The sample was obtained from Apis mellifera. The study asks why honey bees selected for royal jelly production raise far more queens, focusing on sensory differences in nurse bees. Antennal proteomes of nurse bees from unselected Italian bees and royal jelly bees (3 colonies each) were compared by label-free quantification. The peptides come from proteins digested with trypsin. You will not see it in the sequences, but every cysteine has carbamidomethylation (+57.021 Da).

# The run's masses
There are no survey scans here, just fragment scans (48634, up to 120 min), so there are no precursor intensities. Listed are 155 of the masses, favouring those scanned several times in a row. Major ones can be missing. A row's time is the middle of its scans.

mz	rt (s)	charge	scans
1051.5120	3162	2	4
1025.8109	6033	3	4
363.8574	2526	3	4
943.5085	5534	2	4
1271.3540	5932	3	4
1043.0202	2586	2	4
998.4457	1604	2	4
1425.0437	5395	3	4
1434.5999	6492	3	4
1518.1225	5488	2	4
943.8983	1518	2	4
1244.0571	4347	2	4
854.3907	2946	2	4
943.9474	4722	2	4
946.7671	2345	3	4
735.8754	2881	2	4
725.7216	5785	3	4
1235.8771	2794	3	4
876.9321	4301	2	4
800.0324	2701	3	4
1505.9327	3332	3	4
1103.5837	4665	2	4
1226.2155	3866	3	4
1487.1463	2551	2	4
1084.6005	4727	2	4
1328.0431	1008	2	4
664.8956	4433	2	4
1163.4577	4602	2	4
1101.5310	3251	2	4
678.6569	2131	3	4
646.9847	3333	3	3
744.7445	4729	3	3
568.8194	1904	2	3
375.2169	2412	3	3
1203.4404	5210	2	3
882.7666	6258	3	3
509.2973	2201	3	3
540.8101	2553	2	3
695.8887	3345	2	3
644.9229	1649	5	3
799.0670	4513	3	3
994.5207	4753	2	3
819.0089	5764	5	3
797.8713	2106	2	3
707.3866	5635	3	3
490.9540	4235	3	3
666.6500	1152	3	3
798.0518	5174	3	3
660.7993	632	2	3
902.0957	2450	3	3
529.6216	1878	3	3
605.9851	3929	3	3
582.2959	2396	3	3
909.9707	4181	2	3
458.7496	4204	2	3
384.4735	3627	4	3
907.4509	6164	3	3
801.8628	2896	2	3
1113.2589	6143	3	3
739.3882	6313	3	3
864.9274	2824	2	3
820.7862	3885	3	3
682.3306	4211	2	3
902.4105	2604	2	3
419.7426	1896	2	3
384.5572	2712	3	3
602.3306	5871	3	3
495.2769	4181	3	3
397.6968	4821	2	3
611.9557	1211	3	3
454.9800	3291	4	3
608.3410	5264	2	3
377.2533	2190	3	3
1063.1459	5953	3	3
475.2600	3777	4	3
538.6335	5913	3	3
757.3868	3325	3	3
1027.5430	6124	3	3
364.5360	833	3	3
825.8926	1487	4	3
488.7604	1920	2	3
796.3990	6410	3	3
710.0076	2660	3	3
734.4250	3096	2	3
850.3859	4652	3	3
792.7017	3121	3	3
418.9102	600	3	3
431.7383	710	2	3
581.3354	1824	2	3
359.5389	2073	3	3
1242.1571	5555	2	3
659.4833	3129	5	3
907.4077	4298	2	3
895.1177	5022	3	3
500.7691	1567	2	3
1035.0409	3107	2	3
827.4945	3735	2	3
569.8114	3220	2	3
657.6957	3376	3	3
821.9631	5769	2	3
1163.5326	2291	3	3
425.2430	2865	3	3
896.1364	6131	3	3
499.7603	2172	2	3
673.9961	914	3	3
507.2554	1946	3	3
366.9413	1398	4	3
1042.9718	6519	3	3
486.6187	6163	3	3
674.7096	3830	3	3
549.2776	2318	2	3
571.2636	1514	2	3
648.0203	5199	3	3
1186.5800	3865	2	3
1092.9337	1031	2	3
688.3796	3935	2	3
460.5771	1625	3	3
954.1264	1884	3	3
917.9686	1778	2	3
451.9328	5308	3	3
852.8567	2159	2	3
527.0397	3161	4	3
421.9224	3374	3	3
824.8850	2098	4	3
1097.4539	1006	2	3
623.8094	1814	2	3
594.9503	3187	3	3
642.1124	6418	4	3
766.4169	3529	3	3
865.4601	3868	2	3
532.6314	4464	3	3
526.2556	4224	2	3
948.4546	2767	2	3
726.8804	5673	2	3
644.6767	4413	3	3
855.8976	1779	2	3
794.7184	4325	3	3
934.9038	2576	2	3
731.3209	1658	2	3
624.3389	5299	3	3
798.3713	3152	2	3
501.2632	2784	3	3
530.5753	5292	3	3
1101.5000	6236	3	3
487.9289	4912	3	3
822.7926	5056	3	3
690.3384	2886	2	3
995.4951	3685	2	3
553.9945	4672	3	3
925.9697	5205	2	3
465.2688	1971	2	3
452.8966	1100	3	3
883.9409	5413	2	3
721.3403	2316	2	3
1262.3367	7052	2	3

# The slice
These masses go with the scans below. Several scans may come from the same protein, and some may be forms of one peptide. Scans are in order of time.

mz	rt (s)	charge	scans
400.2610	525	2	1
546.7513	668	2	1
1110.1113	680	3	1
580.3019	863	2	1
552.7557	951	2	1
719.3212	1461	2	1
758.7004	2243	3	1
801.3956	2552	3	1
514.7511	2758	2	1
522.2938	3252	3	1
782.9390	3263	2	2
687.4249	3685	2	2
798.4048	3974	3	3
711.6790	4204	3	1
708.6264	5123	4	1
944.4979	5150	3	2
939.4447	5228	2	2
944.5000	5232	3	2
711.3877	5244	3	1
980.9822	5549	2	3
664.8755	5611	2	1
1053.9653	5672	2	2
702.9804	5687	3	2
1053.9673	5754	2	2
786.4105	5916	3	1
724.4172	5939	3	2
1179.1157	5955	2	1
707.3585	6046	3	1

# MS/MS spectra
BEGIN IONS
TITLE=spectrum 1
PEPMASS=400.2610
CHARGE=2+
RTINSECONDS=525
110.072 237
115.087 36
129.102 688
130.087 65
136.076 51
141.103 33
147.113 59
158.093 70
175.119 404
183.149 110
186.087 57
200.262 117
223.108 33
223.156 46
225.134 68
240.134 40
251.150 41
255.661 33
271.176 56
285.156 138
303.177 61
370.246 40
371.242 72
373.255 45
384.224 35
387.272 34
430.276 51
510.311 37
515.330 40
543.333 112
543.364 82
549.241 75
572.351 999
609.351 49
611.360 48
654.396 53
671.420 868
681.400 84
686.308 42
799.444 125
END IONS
Peaks accounted for:
  175.12 y1
  387.27 y3
  515.33 y4
  572.35 y5
  671.42 y6
  158.09 y1-NH3
  271.18 y2-NH3
  370.25 y3-NH3
  654.40 y6-NH3
  186.09 int(GQ)
  285.16 int(VGQ)
  384.22 int(VGQV)
Proposed peptide: KVGQVIR, 0.99

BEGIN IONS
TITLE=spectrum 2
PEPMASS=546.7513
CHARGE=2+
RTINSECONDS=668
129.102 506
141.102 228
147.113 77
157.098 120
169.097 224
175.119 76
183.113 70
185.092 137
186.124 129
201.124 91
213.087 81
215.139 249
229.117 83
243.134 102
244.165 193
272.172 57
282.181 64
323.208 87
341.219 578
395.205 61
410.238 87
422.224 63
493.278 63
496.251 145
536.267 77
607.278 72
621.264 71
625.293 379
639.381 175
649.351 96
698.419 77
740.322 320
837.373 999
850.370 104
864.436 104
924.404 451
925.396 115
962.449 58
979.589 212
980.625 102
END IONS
Peaks accounted for:
  175.12 y1
  395.21 y3
  496.25 y4
  625.29 y5
  740.32 y6
  837.37 y7
  924.40 y8
  169.10 b2
  607.28 y5-H2O
  141.10 a2
  157.10 int(PS-CO)
  185.09 int(PS)
  213.09 int(PD)
Proposed peptide: APSPDETYGR, 0.99
Likely interfering peptide: IDTNLNSTSK/2 at m/z 546.78, with y1 147.11, b2 229.12, y4 422.22, y5 536.27, y6 649.35, y8 864.44

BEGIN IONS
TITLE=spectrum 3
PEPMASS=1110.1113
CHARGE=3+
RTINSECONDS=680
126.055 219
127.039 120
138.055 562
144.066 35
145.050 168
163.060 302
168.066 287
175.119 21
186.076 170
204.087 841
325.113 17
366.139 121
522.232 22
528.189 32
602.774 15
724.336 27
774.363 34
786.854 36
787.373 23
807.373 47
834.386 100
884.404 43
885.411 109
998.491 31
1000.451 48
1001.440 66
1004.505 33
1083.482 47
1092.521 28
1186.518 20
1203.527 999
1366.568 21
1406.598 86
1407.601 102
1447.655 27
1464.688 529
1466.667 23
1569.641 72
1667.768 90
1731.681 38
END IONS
Peaks accounted for: no ion series assigned
Proposed peptide: no peptide assigned

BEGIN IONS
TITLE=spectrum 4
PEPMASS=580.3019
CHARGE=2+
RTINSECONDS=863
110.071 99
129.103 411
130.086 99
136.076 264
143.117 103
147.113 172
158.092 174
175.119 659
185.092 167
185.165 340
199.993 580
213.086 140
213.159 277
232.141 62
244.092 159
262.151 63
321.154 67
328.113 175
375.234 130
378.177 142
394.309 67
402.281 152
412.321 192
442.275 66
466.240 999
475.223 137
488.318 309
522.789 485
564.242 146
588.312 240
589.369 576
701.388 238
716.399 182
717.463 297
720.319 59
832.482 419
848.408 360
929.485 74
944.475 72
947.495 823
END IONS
Peaks accounted for:
  175.12 y1
  262.15 y2
  375.23 y3
  488.32 y4
  589.37 y5
  717.46 y6
  832.48 y7
  522.79 y9++
  213.09 b2
  328.11 b3
  158.09 y1-NH3
  185.09 a2
Proposed peptide: DPDDKTILSR, 0.99

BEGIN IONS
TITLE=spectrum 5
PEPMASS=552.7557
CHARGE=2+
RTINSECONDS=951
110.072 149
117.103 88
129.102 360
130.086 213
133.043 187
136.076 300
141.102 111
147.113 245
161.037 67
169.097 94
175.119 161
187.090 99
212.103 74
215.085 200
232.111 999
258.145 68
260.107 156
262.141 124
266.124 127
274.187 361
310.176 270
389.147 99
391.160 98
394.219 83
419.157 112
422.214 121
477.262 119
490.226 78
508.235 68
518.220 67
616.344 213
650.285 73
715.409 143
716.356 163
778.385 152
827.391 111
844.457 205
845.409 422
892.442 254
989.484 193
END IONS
Peaks accounted for:
  147.11 y1
  310.18 y2
  716.36 y6
  845.41 y7
  260.11 b2
  389.15 b3
  129.10 y1-H2O
  130.09 y1-NH3
  827.39 y7-H2O
  133.04 a1
  232.11 a2
  136.08 immonium Y
Proposed peptide: CVEGSYVYK, 0.99

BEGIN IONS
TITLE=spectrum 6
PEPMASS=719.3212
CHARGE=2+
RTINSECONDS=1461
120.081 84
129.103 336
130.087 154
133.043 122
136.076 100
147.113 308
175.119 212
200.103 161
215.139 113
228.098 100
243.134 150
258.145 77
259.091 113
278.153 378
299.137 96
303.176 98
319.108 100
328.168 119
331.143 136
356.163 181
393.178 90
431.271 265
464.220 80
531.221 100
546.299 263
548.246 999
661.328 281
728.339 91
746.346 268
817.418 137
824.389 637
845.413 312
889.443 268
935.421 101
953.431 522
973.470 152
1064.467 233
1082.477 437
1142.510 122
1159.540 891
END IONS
Peaks accounted for:
  175.12 y1
  303.18 y2
  431.27 y3
  546.30 y4
  661.33 y5
  824.39 y6
  953.43 y7
  1082.48 y8
  356.16 b3
  935.42 y7-H2O
  1064.47 y8-H2O
  328.17 a3
  136.08 immonium Y
Proposed peptide: (pyro)-QMIEEYDDKQR, 0.99

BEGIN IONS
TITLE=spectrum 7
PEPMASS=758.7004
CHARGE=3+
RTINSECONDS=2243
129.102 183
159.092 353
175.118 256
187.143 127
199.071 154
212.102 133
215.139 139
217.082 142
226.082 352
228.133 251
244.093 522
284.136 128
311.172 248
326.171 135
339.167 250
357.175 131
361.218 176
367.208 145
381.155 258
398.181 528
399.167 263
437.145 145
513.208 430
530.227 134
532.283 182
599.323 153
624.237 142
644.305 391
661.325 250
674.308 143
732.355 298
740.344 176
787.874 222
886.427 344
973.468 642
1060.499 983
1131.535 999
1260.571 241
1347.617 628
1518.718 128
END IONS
Peaks accounted for:
  175.12 y1
  361.22 y3
  599.32 y5
  886.43 y8
  973.47 y9
  1060.50 y10
  1131.54 y11
  1260.57 y12
  1347.62 y13
  674.31 y13++
  787.87 y16++
  244.09 b2
  357.18 b3
  226.08 b2-H2O
  339.17 b3-H2O
  740.34 b7-NH3
  187.14 int(TL-CO)
  199.07 int(SE-H2O)
  215.14 int(TL)
  217.08 int(SE)
  228.13 int(NL)
Proposed peptide: ENLETLGGISEASSEGTTHSVR, 0.99

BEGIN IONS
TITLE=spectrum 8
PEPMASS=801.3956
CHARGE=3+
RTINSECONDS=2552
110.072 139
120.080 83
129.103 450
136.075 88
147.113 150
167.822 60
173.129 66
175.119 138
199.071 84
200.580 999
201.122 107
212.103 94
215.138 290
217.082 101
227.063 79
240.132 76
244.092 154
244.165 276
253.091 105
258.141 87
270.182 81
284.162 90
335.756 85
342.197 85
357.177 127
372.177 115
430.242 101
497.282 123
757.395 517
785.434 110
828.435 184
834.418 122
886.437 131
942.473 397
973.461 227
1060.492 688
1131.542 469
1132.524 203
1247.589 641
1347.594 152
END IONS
Relative to scan 7, the neutral mass is about 128.09 Da heavier. The peaks in common include scan 7's y1, y8, y9, y10, y11 and y13.
Peaks accounted for:
  175.12 y1
  757.40 y7
  886.44 y8
  973.46 y9
  1060.49 y10
  1131.54 y11
  1347.59 y13
  258.14 b2
  828.44 b7
  942.47 b9
  240.13 b2-H2O
  110.07 immonium H
Proposed peptide: KENLETLGGISEASSEGTTHSVR, 0.90

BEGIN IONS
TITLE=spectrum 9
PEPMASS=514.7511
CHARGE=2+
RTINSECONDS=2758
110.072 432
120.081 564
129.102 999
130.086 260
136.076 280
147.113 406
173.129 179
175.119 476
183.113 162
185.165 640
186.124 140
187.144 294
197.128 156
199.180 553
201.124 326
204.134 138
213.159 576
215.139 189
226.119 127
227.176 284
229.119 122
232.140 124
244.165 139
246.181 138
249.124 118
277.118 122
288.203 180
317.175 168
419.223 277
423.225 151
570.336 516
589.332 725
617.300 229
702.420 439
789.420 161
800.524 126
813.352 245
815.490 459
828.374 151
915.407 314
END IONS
Peaks accounted for:
  147.11 y1
  423.23 y3
  828.37 y6
  915.41 y7
  201.12 b2
  129.10 y1-H2O
  130.09 y1-NH3
  183.11 b2-H2O
  173.13 a2
  120.08 immonium F
Proposed peptide: LSFEEFEK, 0.98

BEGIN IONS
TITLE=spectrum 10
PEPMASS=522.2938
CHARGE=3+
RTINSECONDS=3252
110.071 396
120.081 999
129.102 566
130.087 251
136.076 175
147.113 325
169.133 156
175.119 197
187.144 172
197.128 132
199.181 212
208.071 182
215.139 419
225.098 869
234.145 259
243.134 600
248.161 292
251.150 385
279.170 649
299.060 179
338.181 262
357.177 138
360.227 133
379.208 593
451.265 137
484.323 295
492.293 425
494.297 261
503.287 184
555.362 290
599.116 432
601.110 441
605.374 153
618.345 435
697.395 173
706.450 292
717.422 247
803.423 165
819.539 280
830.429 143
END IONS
Peaks accounted for:
  147.11 y1
  248.16 y2
  618.35 y5
  251.15 b2
  379.21 b3
  492.29 b4
  605.37 b5
  129.10 y1-H2O
  130.09 y1-NH3
  357.18 int(LDQ)
  110.07 immonium H
Proposed peptide: IHQLLDQVEQITK, 0.99

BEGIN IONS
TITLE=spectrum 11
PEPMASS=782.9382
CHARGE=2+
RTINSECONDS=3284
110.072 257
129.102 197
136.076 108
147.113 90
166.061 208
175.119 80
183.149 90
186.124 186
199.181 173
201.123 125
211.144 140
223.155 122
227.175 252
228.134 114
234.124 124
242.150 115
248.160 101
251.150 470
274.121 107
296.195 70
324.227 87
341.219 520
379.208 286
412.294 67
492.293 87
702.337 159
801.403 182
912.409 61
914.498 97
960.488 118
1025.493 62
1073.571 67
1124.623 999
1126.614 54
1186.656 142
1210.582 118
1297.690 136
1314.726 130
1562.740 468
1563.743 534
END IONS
Same neutral mass as scan 10, in a different charge state. The peaks in common include scan 10's b2, b3, b4, y1 and y2.
Peaks accounted for:
  147.11 y1
  248.16 y2
  960.49 y8
  1073.57 y9
  1186.66 y10
  1314.73 y11
  251.15 b2
  379.21 b3
  492.29 b4
  129.10 y1-H2O
  1297.69 y11-NH3
  223.16 a2
  110.07 immonium H
Proposed peptide: IHQLLDQVEQITK, 0.99

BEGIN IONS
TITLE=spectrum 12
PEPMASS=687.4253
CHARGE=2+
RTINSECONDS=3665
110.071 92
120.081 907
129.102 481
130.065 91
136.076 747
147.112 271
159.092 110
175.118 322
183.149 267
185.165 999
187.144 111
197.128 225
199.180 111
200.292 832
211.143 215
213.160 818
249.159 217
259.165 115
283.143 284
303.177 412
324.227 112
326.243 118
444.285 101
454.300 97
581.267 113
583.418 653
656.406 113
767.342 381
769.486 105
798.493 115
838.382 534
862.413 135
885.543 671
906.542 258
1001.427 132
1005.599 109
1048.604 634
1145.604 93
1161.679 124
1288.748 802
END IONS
Peaks accounted for:
  147.11 y1
  583.42 y5
  885.54 y8
  1048.60 y9
  1161.68 y10
  213.16 b2
  326.24 b3
  129.10 y1-H2O
  185.17 a2
  324.23 int(PLL)
  136.08 immonium Y
Proposed peptide: VLLYSSQPLLLK, 0.99

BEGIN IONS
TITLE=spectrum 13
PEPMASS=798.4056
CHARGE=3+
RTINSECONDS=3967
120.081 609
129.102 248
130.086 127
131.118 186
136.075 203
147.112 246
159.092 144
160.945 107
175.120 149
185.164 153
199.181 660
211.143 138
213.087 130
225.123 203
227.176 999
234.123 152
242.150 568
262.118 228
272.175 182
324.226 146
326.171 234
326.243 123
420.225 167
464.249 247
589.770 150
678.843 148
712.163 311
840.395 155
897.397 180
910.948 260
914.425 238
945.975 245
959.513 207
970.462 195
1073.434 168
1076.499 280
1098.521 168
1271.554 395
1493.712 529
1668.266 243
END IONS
Peaks accounted for: no ion series assigned
Proposed peptide: unknown

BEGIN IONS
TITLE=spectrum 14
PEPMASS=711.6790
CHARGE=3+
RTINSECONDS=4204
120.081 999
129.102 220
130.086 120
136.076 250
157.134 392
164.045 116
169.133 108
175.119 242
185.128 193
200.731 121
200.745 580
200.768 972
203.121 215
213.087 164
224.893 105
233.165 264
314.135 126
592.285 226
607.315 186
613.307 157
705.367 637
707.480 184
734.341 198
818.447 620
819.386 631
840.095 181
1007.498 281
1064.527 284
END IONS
Peaks accounted for: no ion series assigned
Proposed peptide: not identified

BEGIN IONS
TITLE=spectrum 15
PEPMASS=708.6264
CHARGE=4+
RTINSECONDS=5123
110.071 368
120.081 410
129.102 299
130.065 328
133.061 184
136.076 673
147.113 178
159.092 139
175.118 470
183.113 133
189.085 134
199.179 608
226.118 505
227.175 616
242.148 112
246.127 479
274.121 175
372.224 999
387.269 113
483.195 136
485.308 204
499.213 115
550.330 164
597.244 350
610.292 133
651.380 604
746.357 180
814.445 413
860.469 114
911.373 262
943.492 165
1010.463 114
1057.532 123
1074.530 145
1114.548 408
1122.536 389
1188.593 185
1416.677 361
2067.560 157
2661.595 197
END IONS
Peaks accounted for:
  147.11 y1
  372.22 y3
  485.31 y4
  274.12 b2
  1122.54 b9
  129.10 y1-H2O
  1416.68 b12-H2O
  246.13 a2
  499.21 int(PNTAD)
  110.07 immonium H
Proposed peptide: CICLLDHPIPNTADALSTQIIIPQK, 0.90

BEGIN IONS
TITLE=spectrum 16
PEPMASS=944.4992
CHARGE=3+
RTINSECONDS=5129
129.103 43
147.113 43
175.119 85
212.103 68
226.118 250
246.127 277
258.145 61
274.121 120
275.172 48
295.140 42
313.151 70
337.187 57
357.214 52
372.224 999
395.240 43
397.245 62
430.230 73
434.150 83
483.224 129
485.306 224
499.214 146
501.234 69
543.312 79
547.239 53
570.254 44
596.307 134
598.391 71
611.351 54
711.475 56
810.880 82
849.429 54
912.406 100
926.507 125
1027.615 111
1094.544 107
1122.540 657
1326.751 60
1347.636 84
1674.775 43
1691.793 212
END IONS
Same neutral mass as scan 15, in a different charge state and at about the same time. Shared peaks include scan 15's b2, b9, y1, y3 and y4.
Peaks accounted for:
  147.11 y1
  275.17 y2
  372.22 y3
  485.31 y4
  598.39 y5
  711.48 y6
  1027.62 y9
  1326.75 y12
  274.12 b2
  434.15 b3
  547.24 b4
  912.41 b7
  1122.54 b9
  810.88 b14++
  1691.79 b15
  129.10 y1-H2O
  258.15 y2-NH3
  1674.78 b15-NH3
  246.13 a2
  1094.54 a9
  212.10 int(PN)
  226.12 int(PQ)
  295.14 int(PNT-H2O)
  313.15 int(PNT)
  430.23 int(LSTQ)
  499.21 int(PNTAD)
  570.25 int(PNTADA)
Proposed peptide: CICLLDHPIPNTADALSTQIIIPQK, 0.99

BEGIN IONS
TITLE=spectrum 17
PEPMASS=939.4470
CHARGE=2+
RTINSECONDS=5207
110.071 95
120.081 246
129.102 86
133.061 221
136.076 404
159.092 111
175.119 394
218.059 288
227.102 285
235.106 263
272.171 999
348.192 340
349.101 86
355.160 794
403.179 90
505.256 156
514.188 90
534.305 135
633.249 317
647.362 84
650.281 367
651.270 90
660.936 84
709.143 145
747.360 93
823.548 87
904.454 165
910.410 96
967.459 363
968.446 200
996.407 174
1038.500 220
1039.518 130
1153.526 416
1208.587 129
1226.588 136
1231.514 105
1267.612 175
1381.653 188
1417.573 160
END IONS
Peaks accounted for:
  175.12 y1
  272.17 y2
  1231.51 y10
  235.11 b2
  348.19 b3
  647.36 b5
  120.08 immonium F
  159.09 immonium W
Proposed peptide: SFLIWVQNMQEDDPR, 0.90

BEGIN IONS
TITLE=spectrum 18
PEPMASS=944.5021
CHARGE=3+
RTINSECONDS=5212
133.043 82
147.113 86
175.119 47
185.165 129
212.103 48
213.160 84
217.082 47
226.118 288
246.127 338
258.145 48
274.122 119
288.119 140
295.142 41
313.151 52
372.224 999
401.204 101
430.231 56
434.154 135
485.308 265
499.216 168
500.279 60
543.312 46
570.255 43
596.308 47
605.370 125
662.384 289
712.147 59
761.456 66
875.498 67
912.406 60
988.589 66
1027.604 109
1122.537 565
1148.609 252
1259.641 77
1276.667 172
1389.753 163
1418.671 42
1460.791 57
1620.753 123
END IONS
The same neutral mass as scan 15, at another charge. The peaks in common include that scan's b2, b9, y1, y3 and y4.
Peaks accounted for:
  147.11 y1
  372.22 y3
  485.31 y4
  274.12 b2
  434.15 b3
  912.41 b7
  1122.54 b9
  1620.75 b14
  258.15 y2-NH3
  133.04 a1
  246.13 a2
  212.10 int(PN)
  226.12 int(PQ)
  288.12 int(TAD)
  295.14 int(PNT-H2O)
  313.15 int(PNT)
  430.23 int(LSTQ)
  499.22 int(PNTAD)
  570.26 int(PNTADA)
Proposed peptide: CICLLDHPIPNTADALSTQIIIPQK, 0.90

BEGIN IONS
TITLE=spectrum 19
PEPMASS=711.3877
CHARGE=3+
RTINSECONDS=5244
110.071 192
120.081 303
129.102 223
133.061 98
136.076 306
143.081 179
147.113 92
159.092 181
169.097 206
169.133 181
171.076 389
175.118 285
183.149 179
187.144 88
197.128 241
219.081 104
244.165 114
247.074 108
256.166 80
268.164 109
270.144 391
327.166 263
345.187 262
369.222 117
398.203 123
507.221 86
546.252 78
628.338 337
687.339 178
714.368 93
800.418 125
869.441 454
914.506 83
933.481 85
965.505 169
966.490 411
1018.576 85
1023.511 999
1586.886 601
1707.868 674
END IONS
Peaks accounted for: no ion series assigned
Proposed peptide: no peptide assigned

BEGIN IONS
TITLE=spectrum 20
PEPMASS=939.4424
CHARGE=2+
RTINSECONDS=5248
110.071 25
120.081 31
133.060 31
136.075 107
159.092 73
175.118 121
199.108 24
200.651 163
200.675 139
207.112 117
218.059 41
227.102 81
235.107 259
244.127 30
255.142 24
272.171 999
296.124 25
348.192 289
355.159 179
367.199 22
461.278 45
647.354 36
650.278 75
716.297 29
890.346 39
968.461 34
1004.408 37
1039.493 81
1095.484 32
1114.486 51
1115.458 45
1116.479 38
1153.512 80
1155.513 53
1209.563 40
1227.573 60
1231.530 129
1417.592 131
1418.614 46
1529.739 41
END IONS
Same precursor as scan 17. The peaks in common include scan 17's b2, b3, b5, y1, y2 and y10.
Peaks accounted for:
  175.12 y1
  272.17 y2
  1004.41 y8
  1231.53 y10
  235.11 b2
  348.19 b3
  461.28 b4
  647.35 b5
  255.14 y2-NH3
  207.11 a2
  120.08 immonium F
  159.09 immonium W
Proposed peptide: SFLIWVQNMQEDDPR, 0.99

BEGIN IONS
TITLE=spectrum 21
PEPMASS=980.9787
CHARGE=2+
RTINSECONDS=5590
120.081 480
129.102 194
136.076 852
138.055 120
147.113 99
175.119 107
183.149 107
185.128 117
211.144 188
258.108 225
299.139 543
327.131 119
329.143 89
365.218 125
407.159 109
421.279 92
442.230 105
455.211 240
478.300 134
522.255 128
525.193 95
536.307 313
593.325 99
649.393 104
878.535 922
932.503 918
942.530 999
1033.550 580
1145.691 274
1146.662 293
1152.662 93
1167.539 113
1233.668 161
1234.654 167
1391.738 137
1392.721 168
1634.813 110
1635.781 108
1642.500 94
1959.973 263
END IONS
Peaks accounted for:
  147.11 y1
  365.22 y3
  478.30 y4
  593.33 y5
  932.50 y8
  1033.55 y9
  1233.67 y11
  1391.74 y13
  1634.81 y16
  327.13 b2
  129.10 y1-H2O
  299.14 a2
  183.15 int(PL-CO)
  211.14 int(PL)
  455.21 int(PLED)
  120.08 immonium F
  136.08 immonium Y
Proposed peptide: YYGGESASITPLEDLFAK, 0.99

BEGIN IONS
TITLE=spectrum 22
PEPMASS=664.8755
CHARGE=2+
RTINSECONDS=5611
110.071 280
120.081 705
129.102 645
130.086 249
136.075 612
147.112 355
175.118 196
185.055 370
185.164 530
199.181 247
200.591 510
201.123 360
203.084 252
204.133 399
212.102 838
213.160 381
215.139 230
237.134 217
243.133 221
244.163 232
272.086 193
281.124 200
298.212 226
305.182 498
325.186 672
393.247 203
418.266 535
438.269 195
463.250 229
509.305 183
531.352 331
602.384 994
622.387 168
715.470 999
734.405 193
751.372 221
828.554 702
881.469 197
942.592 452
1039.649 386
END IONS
Peaks accounted for:
  147.11 y1
  204.13 y2
  305.18 y3
  418.27 y4
  531.35 y5
  602.38 y6
  715.47 y7
  828.55 y8
  942.59 y9
  1039.65 y10
  129.10 y1-H2O
  130.09 y1-NH3
  185.06 b2-H2O
  272.09 b3-H2O
  212.10 int(PN)
  215.14 int(LT)
  298.21 int(LIA)
  325.19 int(PNL)
  438.27 int(PNLI)
  509.31 int(PNLIA)
  622.39 int(PNLIAI)
Proposed peptide: DSSPNLIAILTGK, 0.99

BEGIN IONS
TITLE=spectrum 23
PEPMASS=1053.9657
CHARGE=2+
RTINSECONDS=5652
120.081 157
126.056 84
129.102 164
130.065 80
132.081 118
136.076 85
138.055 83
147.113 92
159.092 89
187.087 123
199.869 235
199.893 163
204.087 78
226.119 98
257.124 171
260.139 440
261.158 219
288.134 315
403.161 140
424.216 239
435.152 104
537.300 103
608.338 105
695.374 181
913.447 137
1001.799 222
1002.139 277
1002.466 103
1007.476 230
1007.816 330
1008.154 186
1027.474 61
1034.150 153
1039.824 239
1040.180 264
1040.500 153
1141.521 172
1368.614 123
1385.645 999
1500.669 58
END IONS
Peaks accounted for:
  147.11 y1
  261.16 y2
  424.22 y3
  537.30 y4
  608.34 y5
  695.37 y6
  913.45 y8
  1027.47 y9
  1141.52 y10
  1385.65 y12
  1500.67 y13
  288.13 b2
  403.16 b3
  129.10 y1-H2O
  1368.61 y12-NH3
  260.14 a2
  435.15 int(DGFD)
  120.08 immonium F
  136.08 immonium Y
  159.09 immonium W
Proposed peptide: TWDGFDPFNNSMSALYNK, 0.99

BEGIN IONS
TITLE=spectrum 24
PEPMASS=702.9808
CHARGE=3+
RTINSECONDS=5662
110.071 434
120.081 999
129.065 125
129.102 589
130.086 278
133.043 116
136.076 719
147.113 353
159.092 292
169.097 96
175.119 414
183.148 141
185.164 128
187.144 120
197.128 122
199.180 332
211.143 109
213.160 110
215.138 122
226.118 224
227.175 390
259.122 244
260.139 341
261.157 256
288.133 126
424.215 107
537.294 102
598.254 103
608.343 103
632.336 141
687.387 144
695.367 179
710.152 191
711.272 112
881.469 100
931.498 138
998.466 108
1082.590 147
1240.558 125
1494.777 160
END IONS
Same neutral mass as scan 23, at another charge and at about the same time. The peaks in common include that scan's b2, y1, y2, y3, y4, y5 and y6.
Peaks accounted for:
  147.11 y1
  261.16 y2
  424.22 y3
  537.29 y4
  608.34 y5
  695.37 y6
  288.13 b2
  129.10 y1-H2O
  130.09 y1-NH3
  260.14 a2
  120.08 immonium F
  136.08 immonium Y
  159.09 immonium W
Proposed peptide: TWDGFDPFNNSMSALYNK, 0.90

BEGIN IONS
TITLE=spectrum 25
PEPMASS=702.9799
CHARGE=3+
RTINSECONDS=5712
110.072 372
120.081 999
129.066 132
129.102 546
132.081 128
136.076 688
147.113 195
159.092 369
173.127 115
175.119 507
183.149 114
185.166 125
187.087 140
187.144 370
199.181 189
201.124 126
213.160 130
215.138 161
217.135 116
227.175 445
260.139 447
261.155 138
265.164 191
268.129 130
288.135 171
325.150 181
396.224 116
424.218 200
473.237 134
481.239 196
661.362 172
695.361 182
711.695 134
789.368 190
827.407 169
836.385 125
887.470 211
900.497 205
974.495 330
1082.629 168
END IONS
Same neutral mass as scan 23, at another charge. The peaks in common include that scan's b2, y1, y2, y3 and y6.
Peaks accounted for:
  147.11 y1
  261.16 y2
  424.22 y3
  695.36 y6
  288.14 b2
  129.10 y1-H2O
  260.14 a2
  120.08 immonium F
  136.08 immonium Y
  159.09 immonium W
Proposed peptide: TWDGFDPFNNSMSALYNK, 0.90

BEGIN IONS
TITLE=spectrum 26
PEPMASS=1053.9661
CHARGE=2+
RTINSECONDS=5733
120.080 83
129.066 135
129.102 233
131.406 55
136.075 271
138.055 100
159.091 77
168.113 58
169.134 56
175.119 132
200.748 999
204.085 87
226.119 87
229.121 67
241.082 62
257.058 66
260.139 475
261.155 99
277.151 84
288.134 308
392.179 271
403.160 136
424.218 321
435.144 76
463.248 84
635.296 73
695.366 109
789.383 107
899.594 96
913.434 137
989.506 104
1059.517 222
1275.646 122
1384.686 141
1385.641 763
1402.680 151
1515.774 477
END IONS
Same neutral mass as scan 25, in a different charge state and at about the same time. Shared peaks include that scan's b2, y2, y3 and y6.
Peaks accounted for:
  261.16 y2
  424.22 y3
  695.37 y6
  913.43 y8
  1385.64 y12
  288.13 b2
  403.16 b3
  129.10 y1-H2O
  260.14 a2
  120.08 immonium F
  136.08 immonium Y
  159.09 immonium W
Proposed peptide: TWDGFDPFNNSMSALYNK, 0.90

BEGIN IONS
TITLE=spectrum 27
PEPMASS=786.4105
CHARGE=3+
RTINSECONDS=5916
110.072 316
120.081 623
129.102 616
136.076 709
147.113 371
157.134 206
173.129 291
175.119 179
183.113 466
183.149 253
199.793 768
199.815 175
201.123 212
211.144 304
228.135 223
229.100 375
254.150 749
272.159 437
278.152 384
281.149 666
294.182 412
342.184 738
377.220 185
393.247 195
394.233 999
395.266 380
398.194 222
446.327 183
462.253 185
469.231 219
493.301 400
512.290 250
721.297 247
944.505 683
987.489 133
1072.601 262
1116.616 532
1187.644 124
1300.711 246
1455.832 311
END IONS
Peaks accounted for:
  147.11 y1
  278.15 y2
  377.22 y3
  944.51 y8
  1072.60 y9
  1187.64 y10
  1300.71 y11
  201.12 b2
  272.16 b3
  129.10 y1-H2O
  183.11 b2-H2O
  254.15 b3-H2O
  173.13 a2
  136.08 immonium Y
Proposed peptide: LSAIYGGTYMLDKPIDEIVMK, 0.90

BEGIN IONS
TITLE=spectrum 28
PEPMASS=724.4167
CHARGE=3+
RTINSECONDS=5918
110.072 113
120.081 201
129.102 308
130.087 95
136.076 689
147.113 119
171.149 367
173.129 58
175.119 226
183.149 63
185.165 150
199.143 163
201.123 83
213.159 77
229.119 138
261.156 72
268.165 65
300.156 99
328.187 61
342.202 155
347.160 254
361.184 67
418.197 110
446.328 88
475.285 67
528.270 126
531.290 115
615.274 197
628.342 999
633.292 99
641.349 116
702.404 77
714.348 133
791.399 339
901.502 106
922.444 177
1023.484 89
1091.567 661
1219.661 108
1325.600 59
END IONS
Peaks accounted for:
  147.11 y1
  1091.57 y10
  1219.66 y11
  702.40 y13++
  199.14 b2
  129.10 y1-H2O
  130.09 y1-NH3
  171.15 a2
  300.16 int(IDA)
  328.19 int(VID)
  342.20 int(IDL)
  136.08 immonium Y
Proposed peptide: VVIDLIDAIKPGSVNYDLVK, 0.90

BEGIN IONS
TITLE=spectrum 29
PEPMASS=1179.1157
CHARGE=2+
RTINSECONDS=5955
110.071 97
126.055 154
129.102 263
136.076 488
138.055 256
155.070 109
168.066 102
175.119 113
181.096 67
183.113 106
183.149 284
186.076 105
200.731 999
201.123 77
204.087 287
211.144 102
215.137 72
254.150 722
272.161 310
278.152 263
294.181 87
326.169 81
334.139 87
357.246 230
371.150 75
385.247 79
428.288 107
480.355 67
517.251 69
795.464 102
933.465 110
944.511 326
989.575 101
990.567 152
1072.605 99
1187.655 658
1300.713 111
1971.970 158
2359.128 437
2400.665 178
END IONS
Same neutral mass as scan 27, in a different charge state. Shared peaks include that scan's b2, b3, y2, y8, y9 and y11.
Peaks accounted for:
  278.15 y2
  944.51 y8
  1072.61 y9
  1300.71 y11
  201.12 b2
  272.16 b3
  385.25 b4
  129.10 y1-H2O
  183.11 b2-H2O
  254.15 b3-H2O
  326.17 int(PID)
  136.08 immonium Y
Proposed peptide: LSAIYGGTYMLDKPIDEIVMK, 0.90

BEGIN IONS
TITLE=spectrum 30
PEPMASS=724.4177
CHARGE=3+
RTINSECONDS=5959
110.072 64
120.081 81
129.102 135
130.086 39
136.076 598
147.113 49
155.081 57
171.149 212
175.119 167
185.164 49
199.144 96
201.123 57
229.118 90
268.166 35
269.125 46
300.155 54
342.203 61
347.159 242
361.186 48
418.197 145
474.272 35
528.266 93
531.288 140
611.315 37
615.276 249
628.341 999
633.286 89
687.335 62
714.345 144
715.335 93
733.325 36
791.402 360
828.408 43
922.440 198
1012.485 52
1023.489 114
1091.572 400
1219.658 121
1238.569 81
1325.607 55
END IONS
Same precursor as scan 28. Shared peaks include scan 28's b2, y1, y10 and y11.
Peaks accounted for:
  147.11 y1
  1091.57 y10
  1219.66 y11
  199.14 b2
  129.10 y1-H2O
  130.09 y1-NH3
  171.15 a2
  300.16 int(IDA)
  342.20 int(IDL)
  136.08 immonium Y
Proposed peptide: VVIDLIDAIKPGSVNYDLVK, 0.60

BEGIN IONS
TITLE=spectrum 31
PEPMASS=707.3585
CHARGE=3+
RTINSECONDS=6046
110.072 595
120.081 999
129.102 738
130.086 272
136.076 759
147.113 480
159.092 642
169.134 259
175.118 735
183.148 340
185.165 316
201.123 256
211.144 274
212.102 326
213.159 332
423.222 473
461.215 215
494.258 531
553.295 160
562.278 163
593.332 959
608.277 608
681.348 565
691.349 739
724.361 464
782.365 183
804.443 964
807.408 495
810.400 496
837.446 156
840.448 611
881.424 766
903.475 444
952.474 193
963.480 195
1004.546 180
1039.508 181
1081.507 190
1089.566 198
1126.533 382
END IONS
Peaks accounted for:
  147.11 y1
  423.22 y3
  593.33 y5
  724.36 y6
  837.45 y7
  952.47 y8
  1039.51 y9
  1126.53 y10
  553.30 b5
  681.35 b6
  810.40 b7
  881.42 b8
  129.10 y1-H2O
  130.09 y1-NH3
  169.13 a2
  120.08 immonium F
Proposed peptide: VPIDQQEALSSDLMGLFEK, 0.98

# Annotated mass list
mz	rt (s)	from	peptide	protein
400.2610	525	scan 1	KVGQVIR	Rab GDP dissociation inhibitor (A0A7M7R9B8)
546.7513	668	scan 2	APSPDETYGR	Rab GDP dissociation inhibitor (A0A7M7R9B8)
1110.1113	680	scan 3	unassigned	-
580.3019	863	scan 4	DPDDKTILSR	Transmembrane emp24 domain-containing protein eca (A0A7M7R5U1)
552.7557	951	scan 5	CVEGSYVYK	Rab GDP dissociation inhibitor (A0A7M7R9B8)
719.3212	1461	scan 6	(pyro)-QMIEEYDDKQR	Plastin-2 isoform X1 (A0A7M7IE36)
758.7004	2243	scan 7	ENLETLGGISEASSEGTTHSVR	Plastin-2 isoform X1 (A0A7M7IE36)
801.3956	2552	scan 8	KENLETLGGISEASSEGTTHSVR	Plastin-2 isoform X1 (A0A7M7IE36)
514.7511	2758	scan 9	LSFEEFEK	Plastin-2 isoform X1 (A0A7M7IE36)
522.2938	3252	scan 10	IHQLLDQVEQITK	Transmembrane emp24 domain-containing protein eca (A0A7M7R5U1)
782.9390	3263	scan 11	IHQLLDQVEQITK	Transmembrane emp24 domain-containing protein eca (A0A7M7R5U1)
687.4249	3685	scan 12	VLLYSSQPLLLK	Uncharacterized protein LOC725661 (A0A7M7G858)
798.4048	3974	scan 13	unassigned	-
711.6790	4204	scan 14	unassigned	-
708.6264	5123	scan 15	CICLLDHPIPNTADALSTQIIIPQK	Rab GDP dissociation inhibitor (A0A7M7R9B8)
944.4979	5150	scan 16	CICLLDHPIPNTADALSTQIIIPQK	Rab GDP dissociation inhibitor (A0A7M7R9B8)
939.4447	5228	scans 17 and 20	SFLIWVQNMQEDDPR	Rab GDP dissociation inhibitor (A0A7M7R9B8)
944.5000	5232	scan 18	CICLLDHPIPNTADALSTQIIIPQK	Rab GDP dissociation inhibitor (A0A7M7R9B8)
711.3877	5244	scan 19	unassigned	-
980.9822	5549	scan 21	YYGGESASITPLEDLFAK	Rab GDP dissociation inhibitor (A0A7M7R9B8)
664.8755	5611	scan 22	DSSPNLIAILTGK	Uncharacterized protein LOC725661 (A0A7M7G858)
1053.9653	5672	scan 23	TWDGFDPFNNSMSALYNK	Rab GDP dissociation inhibitor (A0A7M7R9B8)
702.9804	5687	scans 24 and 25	TWDGFDPFNNSMSALYNK	Rab GDP dissociation inhibitor (A0A7M7R9B8)
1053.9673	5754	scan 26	TWDGFDPFNNSMSALYNK	Rab GDP dissociation inhibitor (A0A7M7R9B8)
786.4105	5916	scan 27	LSAIYGGTYMLDKPIDEIVMK	Rab GDP dissociation inhibitor (A0A7M7R9B8)
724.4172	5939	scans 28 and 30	VVIDLIDAIKPGSVNYDLVK	Plastin-2 isoform X1 (A0A7M7IE36)
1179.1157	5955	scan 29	LSAIYGGTYMLDKPIDEIVMK	Rab GDP dissociation inhibitor (A0A7M7R9B8)
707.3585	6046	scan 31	VPIDQQEALSSDLMGLFEK	Rab GDP dissociation inhibitor (A0A7M7R9B8)

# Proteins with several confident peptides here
- Scans 1, 2, 5, 15, 16, 17, 18, 20, 21, 23, 24, 25, 26, 27, 29 and 31: 9 peptides of Rab GDP dissociation inhibitor (411765, A0A7M7R9B8). These scans cover residues 38-55, 58-67, 103-111, 118-136, 141-173, 240-260 and 292-323 of its 442 residues.
- Scans 4, 10 and 11: 2 peptides of Transmembrane emp24 domain-containing protein eca (LOC412554, A0A7M7R5U1). These scans cover residues 73-82 and 148-160 of its 215 residues.
- Scans 6, 7, 8, 9 and 28: 5 peptides of Plastin-2 isoform X1 (408694, A0A7M7IE36). These scans cover residues 57-67, 74-81, 102-124 and 549-568 of its 639 residues. Scan 30 may belong here too.
- Scans 12 and 22: 2 peptides of Uncharacterized protein LOC725661 (LOC725661, A0A7M7G858). These scans cover residues 155-167 and 197-208 of its 390 residues.